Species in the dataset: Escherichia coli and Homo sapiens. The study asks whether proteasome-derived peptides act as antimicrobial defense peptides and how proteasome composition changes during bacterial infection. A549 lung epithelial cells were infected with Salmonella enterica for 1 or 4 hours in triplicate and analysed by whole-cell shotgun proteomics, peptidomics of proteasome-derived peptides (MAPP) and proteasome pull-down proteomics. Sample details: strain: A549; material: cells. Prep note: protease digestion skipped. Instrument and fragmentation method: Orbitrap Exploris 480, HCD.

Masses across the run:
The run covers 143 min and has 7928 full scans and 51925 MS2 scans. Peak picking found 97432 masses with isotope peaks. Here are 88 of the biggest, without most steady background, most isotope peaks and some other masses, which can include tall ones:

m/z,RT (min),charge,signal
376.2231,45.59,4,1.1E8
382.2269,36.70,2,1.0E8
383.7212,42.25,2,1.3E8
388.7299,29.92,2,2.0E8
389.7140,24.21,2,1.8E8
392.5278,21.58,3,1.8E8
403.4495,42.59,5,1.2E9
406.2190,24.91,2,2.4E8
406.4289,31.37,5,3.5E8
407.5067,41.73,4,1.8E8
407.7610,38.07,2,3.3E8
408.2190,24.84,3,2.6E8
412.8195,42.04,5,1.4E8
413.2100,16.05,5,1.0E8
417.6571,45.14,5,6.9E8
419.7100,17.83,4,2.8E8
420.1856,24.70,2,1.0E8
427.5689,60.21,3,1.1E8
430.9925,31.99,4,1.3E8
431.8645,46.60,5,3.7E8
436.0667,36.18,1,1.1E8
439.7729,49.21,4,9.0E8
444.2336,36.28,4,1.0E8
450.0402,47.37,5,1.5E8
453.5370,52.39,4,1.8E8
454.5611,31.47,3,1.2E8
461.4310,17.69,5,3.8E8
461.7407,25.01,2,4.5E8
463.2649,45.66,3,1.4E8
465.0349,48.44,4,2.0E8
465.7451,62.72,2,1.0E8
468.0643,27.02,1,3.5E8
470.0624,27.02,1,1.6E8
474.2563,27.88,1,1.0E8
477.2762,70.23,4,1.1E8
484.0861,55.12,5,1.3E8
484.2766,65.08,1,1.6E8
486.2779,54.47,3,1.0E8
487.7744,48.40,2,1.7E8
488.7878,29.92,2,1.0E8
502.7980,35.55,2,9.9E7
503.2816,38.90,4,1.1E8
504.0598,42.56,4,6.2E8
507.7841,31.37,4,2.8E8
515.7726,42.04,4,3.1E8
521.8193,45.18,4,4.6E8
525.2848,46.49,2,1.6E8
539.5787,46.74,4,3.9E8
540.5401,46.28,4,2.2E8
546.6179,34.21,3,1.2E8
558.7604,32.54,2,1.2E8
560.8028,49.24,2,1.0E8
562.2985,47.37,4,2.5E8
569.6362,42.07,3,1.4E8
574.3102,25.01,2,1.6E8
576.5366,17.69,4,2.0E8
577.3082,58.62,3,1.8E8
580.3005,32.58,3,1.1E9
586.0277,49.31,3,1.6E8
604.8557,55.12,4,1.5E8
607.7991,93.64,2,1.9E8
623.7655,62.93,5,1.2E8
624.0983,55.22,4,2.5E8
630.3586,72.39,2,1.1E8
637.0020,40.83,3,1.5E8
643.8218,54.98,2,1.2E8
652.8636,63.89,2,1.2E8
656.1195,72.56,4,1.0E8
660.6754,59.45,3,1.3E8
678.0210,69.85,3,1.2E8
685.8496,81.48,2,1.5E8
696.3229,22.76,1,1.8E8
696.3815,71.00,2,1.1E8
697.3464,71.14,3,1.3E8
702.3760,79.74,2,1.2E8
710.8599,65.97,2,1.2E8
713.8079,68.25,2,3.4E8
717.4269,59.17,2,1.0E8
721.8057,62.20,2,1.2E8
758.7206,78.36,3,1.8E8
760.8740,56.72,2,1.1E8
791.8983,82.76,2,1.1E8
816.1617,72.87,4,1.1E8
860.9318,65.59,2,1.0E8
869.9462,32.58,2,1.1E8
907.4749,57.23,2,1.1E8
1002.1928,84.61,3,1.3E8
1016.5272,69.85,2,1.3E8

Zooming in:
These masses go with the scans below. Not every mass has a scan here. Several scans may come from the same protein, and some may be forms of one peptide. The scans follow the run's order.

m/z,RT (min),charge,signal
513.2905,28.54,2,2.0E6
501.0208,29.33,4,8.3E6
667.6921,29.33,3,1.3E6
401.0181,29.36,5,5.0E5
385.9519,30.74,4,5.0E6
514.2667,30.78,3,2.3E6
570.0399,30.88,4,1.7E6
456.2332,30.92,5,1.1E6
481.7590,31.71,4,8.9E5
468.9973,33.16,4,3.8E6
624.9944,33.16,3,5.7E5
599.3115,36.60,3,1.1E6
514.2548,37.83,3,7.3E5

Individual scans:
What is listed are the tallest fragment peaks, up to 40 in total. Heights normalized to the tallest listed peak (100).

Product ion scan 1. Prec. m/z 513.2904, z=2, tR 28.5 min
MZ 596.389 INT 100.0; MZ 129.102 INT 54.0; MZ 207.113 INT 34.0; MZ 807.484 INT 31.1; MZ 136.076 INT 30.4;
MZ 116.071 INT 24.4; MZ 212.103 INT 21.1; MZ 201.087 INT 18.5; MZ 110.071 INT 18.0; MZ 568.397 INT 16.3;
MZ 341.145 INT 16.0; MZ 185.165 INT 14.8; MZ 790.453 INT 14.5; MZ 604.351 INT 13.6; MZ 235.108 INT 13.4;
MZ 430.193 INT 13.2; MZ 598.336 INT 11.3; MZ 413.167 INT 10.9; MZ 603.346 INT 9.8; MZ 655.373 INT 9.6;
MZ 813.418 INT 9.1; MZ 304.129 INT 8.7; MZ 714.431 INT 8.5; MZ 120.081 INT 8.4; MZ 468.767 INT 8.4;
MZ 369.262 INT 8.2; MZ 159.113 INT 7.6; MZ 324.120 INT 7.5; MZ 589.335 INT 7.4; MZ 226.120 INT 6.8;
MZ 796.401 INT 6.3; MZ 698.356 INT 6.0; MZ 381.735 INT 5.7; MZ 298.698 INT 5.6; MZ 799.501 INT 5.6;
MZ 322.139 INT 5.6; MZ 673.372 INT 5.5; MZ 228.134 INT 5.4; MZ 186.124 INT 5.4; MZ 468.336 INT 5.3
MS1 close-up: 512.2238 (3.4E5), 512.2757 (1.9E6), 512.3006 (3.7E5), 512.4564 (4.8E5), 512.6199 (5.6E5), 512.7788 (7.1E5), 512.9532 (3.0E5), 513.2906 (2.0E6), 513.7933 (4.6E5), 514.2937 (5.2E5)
What each peak is: {"185.165": "a2+", "201.087": "y2-H2O+", "212.103": "int(PN)", "226.120": "int(QP)", "228.134": "int(VQ)", "298.698": "b5++", "341.145": "int(PNE)", "369.262": "b3+", "413.167": "y4-NH3+", "430.193": "y4+", "468.767": "b8++", "568.397": "a5+", "596.389": "b5+", "790.453": "b7-NH3+", "796.401": "y7-NH3+", "807.484": "b7+", "813.418": "y7+"}
Proposed peptide: VIRVQPNEA - high, 99%

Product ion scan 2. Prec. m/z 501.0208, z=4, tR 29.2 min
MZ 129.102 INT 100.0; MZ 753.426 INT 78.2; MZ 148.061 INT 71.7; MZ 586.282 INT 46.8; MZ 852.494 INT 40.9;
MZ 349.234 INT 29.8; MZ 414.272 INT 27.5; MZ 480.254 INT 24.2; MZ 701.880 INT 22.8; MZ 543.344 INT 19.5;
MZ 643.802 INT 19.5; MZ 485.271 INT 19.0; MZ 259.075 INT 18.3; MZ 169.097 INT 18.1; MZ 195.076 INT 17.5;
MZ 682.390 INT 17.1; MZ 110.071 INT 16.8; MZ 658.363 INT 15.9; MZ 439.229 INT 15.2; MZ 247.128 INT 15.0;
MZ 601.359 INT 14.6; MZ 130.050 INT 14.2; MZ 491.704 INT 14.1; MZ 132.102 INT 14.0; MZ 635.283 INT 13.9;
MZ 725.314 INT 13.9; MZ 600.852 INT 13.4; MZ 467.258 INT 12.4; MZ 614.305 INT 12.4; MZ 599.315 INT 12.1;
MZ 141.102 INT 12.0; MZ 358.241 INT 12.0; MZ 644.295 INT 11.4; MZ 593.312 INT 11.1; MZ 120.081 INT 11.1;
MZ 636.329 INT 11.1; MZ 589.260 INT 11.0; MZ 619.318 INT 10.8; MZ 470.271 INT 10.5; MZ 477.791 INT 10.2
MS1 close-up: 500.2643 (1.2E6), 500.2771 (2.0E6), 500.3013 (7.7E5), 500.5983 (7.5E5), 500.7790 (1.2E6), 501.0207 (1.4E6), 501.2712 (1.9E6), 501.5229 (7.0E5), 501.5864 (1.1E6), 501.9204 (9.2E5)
What each peak is: {"132.102": "y1+", "349.234": "y6-H2O++", "358.241": "y6++", "467.258": "b5-H2O+", "485.271": "b5+", "543.344": "y9++", "586.282": "b11++", "599.315": "b6+", "600.852": "y10++", "601.359": "y10++ M+1", "635.283": "b12-NH3++", "643.802": "b12++", "658.363": "y11++", "701.880": "y12++"}
Proposed peptide: KPASTNSDDVRDEKVKVL - fairly high, 90%

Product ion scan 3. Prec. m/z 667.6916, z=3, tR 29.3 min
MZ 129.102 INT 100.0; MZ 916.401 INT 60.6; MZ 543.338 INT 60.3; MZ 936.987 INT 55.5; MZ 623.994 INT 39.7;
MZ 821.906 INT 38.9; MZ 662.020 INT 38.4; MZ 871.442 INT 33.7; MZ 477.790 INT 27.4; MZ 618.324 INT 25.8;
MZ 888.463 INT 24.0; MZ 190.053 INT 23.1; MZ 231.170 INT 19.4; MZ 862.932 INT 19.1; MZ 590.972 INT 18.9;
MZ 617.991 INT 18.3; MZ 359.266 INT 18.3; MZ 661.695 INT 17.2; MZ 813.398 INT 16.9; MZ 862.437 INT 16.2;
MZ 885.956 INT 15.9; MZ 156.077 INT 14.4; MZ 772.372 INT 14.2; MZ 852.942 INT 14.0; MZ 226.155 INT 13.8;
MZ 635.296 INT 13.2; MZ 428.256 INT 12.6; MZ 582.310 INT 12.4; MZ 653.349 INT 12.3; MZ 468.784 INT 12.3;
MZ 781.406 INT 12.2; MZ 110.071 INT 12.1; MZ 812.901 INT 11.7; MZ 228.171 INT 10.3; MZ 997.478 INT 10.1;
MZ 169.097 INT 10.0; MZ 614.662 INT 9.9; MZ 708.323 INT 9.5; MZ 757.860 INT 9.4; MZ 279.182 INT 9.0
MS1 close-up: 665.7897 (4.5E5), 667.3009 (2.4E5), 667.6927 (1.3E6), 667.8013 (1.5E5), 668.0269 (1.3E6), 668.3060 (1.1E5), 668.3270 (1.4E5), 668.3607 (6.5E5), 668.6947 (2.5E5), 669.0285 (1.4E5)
What each peak is: {"169.097": "int(PA)", "226.155": "b2+", "228.171": "int(KV)", "231.170": "y2+", "279.182": "b3-H2O+", "359.266": "y3+", "543.338": "y9++", "635.296": "b12-NH3++", "661.695": "p-H2O+++", "662.020": "p-NH3+++", "708.323": "b13++", "772.372": "b14++", "812.901": "b15-H2O++", "813.398": "b15-NH3++", "821.906": "b15++", "852.942": "y15++", "885.956": "b16++", "888.463": "y16++", "916.401": "b9+", "936.987": "y17++"}
Proposed peptide: KPASTNSDDVRDEKVKVL - fairly high, 90%

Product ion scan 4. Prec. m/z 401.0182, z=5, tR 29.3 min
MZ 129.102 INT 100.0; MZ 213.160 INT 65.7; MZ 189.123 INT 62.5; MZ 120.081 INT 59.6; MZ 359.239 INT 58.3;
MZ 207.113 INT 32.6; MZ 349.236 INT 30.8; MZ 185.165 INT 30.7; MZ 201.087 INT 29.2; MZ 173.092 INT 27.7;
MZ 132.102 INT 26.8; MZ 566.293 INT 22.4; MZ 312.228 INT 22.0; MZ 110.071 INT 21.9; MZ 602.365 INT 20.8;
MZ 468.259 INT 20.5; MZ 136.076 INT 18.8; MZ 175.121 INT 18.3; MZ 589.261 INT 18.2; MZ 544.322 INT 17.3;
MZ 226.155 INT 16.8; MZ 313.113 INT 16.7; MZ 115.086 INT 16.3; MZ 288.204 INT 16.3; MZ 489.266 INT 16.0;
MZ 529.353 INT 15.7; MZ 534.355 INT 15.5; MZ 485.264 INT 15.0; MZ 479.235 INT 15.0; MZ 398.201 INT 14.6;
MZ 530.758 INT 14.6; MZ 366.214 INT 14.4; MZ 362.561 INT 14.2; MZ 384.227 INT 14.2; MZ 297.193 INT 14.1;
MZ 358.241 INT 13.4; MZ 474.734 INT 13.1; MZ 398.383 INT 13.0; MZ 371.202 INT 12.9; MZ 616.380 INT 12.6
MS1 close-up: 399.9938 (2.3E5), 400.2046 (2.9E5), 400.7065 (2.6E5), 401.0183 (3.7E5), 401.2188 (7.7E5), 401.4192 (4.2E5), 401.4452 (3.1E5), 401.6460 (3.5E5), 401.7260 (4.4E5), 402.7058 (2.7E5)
What each peak is: {"132.102": "y1+", "213.160": "y2-H2O+", "226.155": "b2+", "297.193": "b3+", "349.236": "y6-H2O++", "358.241": "y6++", "362.561": "y9+++", "366.214": "b4-H2O+", "384.227": "b4+", "468.259": "y12+++"}
Proposed peptide: KPASTNSDDVRDEKVKVL - fairly high, 90%

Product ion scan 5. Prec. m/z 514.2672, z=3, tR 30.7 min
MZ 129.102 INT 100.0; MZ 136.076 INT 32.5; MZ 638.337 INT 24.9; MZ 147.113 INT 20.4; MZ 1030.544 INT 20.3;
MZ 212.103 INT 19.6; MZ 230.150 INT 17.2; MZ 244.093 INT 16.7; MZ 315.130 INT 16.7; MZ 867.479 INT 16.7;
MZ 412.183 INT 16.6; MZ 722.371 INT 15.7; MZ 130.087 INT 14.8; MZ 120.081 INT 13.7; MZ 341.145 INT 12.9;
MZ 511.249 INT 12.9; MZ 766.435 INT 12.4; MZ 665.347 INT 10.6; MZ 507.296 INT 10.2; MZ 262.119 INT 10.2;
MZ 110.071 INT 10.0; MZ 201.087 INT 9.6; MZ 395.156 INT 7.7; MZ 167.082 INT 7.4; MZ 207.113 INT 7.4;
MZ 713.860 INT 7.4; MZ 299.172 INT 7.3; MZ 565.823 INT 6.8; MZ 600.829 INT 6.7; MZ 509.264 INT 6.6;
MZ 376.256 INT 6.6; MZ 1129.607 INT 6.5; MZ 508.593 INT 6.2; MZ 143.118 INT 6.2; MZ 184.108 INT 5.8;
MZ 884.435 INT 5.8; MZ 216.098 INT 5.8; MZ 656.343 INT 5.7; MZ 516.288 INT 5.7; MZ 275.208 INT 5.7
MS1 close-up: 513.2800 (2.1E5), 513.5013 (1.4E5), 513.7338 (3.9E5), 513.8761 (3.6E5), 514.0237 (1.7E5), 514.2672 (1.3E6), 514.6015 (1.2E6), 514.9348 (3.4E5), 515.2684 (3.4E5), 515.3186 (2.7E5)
What each peak is: {"129.102": "y1-H2O+", "130.087": "y1-NH3+", "136.076": "immonium Y", "147.113": "y1+", "184.108": "a2+", "201.087": "int(EA)", "212.103": "b2+", "216.098": "int(NE-CO)", "230.150": "int(TK)", "244.093": "int(NE)", "275.208": "y2+", "315.130": "int(NEA)", "341.145": "b3+", "376.256": "y3+", "395.156": "b4-NH3+", "412.183": "b4+", "507.296": "y4+", "508.593": "p-NH3+++", "511.249": "b5+", "600.829": "y10++", "638.337": "y5+", "656.343": "y11-H2O++", "665.347": "y11++", "713.860": "y12-NH3++", "722.371": "y12++", "766.435": "y6+", "867.479": "y7+", "1030.544": "y8+", "1129.607": "y9+"}
Proposed peptide: PNEAVYTKMMTKK - high, 99%

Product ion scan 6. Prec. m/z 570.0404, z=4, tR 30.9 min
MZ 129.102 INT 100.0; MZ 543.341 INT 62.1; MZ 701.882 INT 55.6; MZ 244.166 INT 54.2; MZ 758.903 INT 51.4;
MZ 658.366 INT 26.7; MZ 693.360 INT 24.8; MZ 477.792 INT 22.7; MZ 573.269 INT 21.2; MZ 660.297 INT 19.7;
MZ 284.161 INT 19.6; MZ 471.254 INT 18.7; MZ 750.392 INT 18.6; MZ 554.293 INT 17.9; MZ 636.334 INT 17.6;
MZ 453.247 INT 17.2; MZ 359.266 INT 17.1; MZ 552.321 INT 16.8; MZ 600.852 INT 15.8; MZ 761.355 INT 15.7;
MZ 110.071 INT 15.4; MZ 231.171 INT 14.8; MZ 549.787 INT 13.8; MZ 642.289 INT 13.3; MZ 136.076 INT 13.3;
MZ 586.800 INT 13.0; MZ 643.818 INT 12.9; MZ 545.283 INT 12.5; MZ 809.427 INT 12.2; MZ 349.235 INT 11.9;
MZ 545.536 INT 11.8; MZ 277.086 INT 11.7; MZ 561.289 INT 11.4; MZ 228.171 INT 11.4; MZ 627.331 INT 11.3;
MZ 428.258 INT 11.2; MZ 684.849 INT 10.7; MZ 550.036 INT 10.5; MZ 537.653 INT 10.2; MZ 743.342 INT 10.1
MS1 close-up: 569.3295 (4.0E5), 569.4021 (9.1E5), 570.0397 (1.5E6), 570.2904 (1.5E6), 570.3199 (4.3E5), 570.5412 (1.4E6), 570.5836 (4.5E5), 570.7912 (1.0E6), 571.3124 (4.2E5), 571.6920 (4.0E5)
Against scan 2, the neutral mass is about 276.08 Da heavier. Recurring here: scan 2's y9++, y10++, y11++ and y12++. Moved by the same mass: that scan's b5+ to 761.355 (b7+ here).
What each peak is: {"228.171": "int(KV)", "231.171": "y2+", "277.086": "b2+", "349.235": "y6-H2O++", "359.266": "y3+", "543.341": "y9++", "573.269": "b5+", "600.852": "y10++", "642.289": "b6-H2O+", "658.366": "y11++", "660.297": "b6+", "701.882": "y12++", "743.342": "b7-H2O+", "750.392": "y13-NH3++", "758.903": "y13++", "761.355": "b7+", "809.427": "y14++"}
Proposed peptide: M[Oxidation]EKPASTNSDDVRDEKVKVL - high, 99%

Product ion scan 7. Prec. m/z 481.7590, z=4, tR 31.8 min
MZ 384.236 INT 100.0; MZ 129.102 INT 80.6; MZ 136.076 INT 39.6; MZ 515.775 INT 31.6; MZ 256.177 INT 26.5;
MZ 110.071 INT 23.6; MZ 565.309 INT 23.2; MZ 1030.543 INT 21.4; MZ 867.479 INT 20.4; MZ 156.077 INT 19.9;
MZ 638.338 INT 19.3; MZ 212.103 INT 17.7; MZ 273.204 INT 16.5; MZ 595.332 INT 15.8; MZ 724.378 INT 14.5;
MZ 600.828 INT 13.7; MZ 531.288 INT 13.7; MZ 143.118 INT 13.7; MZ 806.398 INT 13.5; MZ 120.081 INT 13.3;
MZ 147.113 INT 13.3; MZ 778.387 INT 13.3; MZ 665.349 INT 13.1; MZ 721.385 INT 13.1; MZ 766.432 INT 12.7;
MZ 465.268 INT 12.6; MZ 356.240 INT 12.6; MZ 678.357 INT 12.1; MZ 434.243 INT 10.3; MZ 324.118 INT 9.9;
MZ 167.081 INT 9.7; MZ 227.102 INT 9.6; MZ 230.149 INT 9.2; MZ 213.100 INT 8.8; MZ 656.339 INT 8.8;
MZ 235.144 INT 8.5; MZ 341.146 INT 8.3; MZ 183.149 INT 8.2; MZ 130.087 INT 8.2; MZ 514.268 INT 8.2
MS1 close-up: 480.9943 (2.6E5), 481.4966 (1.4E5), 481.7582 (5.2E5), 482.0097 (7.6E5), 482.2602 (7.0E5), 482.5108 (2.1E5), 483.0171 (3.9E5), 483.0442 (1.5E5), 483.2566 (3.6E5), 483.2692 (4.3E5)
Relative to scan 5, this peptide measures about 383.23 Da heavier. Shared peaks include that scan's y1+, y5+, y6+, y7+, y8+, y10++ and y11++. Moved by the same mass: that scan's b2+ to 595.332 (b5+ here), b3+ to 724.378 (b6+ here).
What each peak is: {"120.081": "b2-NH3++", "129.102": "y1-H2O+", "130.087": "y1-NH3+", "136.076": "immonium Y", "147.113": "y1+", "212.103": "int(PN)", "230.149": "int(TK)", "256.177": "b2+", "341.146": "int(PNE)", "356.240": "a3+", "384.236": "b3+", "434.243": "y7++", "514.268": "y13+++", "515.775": "y8++", "565.309": "y9++", "595.332": "b5+", "600.828": "y10++", "638.338": "y5+", "656.339": "y11-H2O++", "665.349": "y11++", "724.378": "b6+", "766.432": "y6+", "778.387": "b7-NH3+", "867.479": "y7+", "1030.543": "y8+"}
Proposed peptide: RVQPNEAVYTKMMTKK - high, 99%

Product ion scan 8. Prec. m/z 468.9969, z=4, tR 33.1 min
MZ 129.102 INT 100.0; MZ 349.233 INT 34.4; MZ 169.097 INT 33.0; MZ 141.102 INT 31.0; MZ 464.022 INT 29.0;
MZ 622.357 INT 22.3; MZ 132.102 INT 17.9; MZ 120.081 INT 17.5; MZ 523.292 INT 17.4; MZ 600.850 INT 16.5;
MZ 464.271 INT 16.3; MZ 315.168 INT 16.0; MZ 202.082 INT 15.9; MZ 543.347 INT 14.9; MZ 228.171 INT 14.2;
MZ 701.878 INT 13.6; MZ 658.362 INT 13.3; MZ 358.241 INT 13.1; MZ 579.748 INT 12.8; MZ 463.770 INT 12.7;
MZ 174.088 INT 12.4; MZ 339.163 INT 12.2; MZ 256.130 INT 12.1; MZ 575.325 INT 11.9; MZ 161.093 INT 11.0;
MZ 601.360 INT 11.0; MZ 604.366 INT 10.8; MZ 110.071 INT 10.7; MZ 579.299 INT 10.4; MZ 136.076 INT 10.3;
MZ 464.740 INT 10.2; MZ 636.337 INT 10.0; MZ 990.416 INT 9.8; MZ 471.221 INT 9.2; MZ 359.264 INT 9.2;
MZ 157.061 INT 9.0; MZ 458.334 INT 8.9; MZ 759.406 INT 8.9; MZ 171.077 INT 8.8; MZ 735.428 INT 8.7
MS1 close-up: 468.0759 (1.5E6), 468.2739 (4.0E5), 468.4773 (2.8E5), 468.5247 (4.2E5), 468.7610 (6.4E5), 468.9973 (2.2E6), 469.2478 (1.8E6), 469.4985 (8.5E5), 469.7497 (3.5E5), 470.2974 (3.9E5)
Against scan 2, the neutral mass is about 128.10 Da lighter. The peaks in common include that scan's y1+, y6++, y10++, y11++ and y12++. Shifted by that mass, divided by the ion's charge: scan 2's b6+ to 471.221 (b5+ here), b12++ to 579.748 (b11++ here).
What each peak is: {"132.102": "y1+", "141.102": "a2+", "169.097": "b2+", "256.130": "b3+", "339.163": "b4-H2O+", "349.233": "y6-H2O++", "358.241": "y6++", "359.264": "y3+", "458.334": "y4+", "464.740": "p-NH3++++", "471.221": "b5+", "579.748": "b11++", "600.850": "y10++", "658.362": "y11++", "701.878": "y12++"}
Proposed peptide: PASTNSDDVRDEKVKVL - high, 99%

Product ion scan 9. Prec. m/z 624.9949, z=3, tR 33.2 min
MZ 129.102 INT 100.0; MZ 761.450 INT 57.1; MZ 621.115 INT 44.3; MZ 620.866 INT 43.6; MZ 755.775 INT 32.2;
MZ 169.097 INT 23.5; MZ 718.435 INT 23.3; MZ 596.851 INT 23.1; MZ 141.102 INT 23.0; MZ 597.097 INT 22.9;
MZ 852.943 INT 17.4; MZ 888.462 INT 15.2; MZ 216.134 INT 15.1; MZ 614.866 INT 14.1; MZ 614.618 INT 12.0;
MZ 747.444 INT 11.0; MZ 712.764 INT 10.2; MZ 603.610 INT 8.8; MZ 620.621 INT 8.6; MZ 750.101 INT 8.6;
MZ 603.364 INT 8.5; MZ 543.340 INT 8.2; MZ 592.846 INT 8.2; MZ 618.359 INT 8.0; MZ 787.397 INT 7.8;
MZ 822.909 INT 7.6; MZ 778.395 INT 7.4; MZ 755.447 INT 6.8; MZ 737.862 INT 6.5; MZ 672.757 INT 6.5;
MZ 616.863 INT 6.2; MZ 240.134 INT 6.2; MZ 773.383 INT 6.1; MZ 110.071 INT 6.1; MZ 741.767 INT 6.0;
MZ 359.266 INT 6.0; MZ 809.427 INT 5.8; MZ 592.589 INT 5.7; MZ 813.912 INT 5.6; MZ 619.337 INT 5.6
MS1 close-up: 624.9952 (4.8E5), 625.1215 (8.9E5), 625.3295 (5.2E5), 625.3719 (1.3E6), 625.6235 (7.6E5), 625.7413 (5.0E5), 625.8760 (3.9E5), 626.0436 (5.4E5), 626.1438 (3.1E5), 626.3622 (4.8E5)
Compared with scan 3, this peptide measures about 128.09 Da lighter. The peaks in common include that scan's y3+, y9++, y15++ and y16++.
What each peak is: {"141.102": "a2+", "169.097": "b2+", "359.266": "y3+", "543.340": "y9++", "809.427": "y14++", "852.943": "y15++", "888.462": "y16++"}
Proposed peptide: PASTNSDDVRDEKVKVL - fairly high, 90%

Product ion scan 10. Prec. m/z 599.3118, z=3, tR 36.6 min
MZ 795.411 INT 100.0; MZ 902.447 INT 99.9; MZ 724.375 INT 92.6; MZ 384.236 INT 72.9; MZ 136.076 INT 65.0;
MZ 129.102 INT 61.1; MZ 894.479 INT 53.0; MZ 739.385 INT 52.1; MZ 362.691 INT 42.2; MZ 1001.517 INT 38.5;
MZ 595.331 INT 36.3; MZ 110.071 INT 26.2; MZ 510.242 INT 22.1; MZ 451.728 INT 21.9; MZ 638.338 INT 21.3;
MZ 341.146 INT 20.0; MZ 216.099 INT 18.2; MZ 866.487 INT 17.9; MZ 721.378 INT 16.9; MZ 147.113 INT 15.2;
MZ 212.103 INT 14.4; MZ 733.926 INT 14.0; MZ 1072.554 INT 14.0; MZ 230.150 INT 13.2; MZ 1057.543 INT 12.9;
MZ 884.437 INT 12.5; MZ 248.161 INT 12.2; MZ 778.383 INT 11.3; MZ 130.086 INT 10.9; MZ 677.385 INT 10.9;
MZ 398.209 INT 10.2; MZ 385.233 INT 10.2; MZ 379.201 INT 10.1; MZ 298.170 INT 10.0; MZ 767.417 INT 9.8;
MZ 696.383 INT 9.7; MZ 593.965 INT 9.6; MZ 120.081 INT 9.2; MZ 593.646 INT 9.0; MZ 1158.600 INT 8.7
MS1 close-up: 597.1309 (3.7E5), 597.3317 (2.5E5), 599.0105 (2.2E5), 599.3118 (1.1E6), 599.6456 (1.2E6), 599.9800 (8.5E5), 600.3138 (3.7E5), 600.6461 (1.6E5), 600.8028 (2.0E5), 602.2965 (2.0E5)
Relative to scan 7, the neutral mass is about 128.09 Da lighter. The peaks in common include that scan's b3+, b5+, b6+ and y1+. Shifted by that mass, divided by the ion's charge: scan 7's y5+ to 510.242 (y4+ here), y6+ to 638.338 (y5+ here), y7+ to 739.385 (y6+ here), y8+ to 902.447 (y7+ here), y8++ to 451.728 (y7++ here).
What each peak is: {"120.081": "b2-NH3++", "129.102": "y1-H2O+", "130.086": "y1-NH3+", "136.076": "immonium Y", "147.113": "y1+", "212.103": "int(PN)", "230.150": "y2-H2O+", "248.161": "y2+", "298.170": "b5++", "341.146": "int(PNE)", "362.691": "b6++", "379.201": "y3+", "384.236": "b3+", "398.209": "b7++", "451.728": "y7++", "510.242": "y4+", "595.331": "b5+", "638.338": "y5+", "696.383": "a6+", "721.378": "y6-H2O+", "724.375": "b6+", "739.385": "y6+", "767.417": "a7+", "778.383": "b7-NH3+", "795.411": "b7+", "866.487": "a8+", "884.437": "y7-H2O+", "894.479": "b8+", "902.447": "y7+", "1001.517": "y8+", "1057.543": "b9+", "1072.554": "y9+", "1158.600": "b10+"}
Proposed peptide: RVQPNEAVYTKMMTK - high, 99%

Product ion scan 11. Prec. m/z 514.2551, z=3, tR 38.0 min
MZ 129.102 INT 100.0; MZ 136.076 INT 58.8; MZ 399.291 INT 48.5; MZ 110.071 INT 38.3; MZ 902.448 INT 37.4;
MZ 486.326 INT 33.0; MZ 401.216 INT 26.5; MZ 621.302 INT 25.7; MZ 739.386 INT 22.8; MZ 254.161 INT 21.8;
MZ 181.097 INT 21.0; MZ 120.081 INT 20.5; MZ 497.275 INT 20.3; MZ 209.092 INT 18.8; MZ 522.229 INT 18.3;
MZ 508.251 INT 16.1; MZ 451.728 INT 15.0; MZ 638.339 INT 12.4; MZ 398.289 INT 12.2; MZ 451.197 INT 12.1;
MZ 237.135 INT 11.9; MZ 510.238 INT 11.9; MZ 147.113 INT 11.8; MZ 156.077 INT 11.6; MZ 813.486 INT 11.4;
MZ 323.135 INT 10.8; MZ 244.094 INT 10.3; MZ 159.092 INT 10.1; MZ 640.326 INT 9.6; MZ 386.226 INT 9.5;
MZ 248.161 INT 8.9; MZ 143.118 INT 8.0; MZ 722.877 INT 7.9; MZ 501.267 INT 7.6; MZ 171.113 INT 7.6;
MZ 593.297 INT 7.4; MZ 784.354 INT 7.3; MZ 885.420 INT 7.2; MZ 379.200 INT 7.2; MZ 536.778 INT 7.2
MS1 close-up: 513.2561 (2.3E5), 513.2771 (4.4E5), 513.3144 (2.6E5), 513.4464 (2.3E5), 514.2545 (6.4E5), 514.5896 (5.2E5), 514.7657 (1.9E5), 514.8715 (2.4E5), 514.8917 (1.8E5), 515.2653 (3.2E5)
Relative to scan 10, the neutral mass is about 255.17 Da lighter. Recurring here: scan 10's y1+, y2+, y3+, y4+, y5+, y6+, y7+ and y7++.
What each peak is: {"129.102": "y1-H2O+", "136.076": "immonium Y", "143.118": "int(AV-CO)", "147.113": "y1+", "171.113": "int(AV)", "181.097": "y3-H2O++", "209.092": "b2-NH3+", "244.094": "int(NE)", "248.161": "y2+", "323.135": "b3-NH3+", "379.200": "y3+", "451.197": "b4-H2O+", "451.728": "y7++", "501.267": "y8++", "508.251": "p-H2O+++", "510.238": "y4+", "522.229": "b5-H2O+", "536.778": "y9++", "621.302": "b6-H2O+", "638.339": "y5+", "739.386": "y6+", "784.354": "b7-H2O+", "885.420": "b8-H2O+", "902.448": "y7+"}
Proposed peptide: QPNEAVYTKMMTK - high, 99%

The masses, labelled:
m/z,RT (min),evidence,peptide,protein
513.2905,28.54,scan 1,VIRVQPNEA,G6PD
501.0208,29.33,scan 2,KPASTNSDDVRDEKVKVL,G6PD
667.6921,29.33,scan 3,KPASTNSDDVRDEKVKVL,G6PD
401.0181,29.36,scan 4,KPASTNSDDVRDEKVKVL,G6PD
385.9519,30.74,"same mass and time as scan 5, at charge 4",PNEAVYTKMMTKK,G6PD
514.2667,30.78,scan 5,PNEAVYTKMMTKK,G6PD
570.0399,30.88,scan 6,M[Oxidation]EKPASTNSDDVRDEKVKVL,G6PD
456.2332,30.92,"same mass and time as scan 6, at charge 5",M[Oxidation]EKPASTNSDDVRDEKVKVL,G6PD
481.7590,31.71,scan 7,RVQPNEAVYTKMMTKK,G6PD
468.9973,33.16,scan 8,PASTNSDDVRDEKVKVL,G6PD
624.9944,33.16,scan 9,PASTNSDDVRDEKVKVL,G6PD
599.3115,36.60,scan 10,RVQPNEAVYTKMMTK,G6PD
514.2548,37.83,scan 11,QPNEAVYTKMMTK,G6PD

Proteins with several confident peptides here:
- Scans 1, 2, 3, 4, 5, 6, 7, 8, 9, 10 and 11: 8 peptides of Glucose-6-phosphate 1-dehydrogenase (G6PD, P11413). These scans cover residues 273-292 and 391-408 of its 515 residues.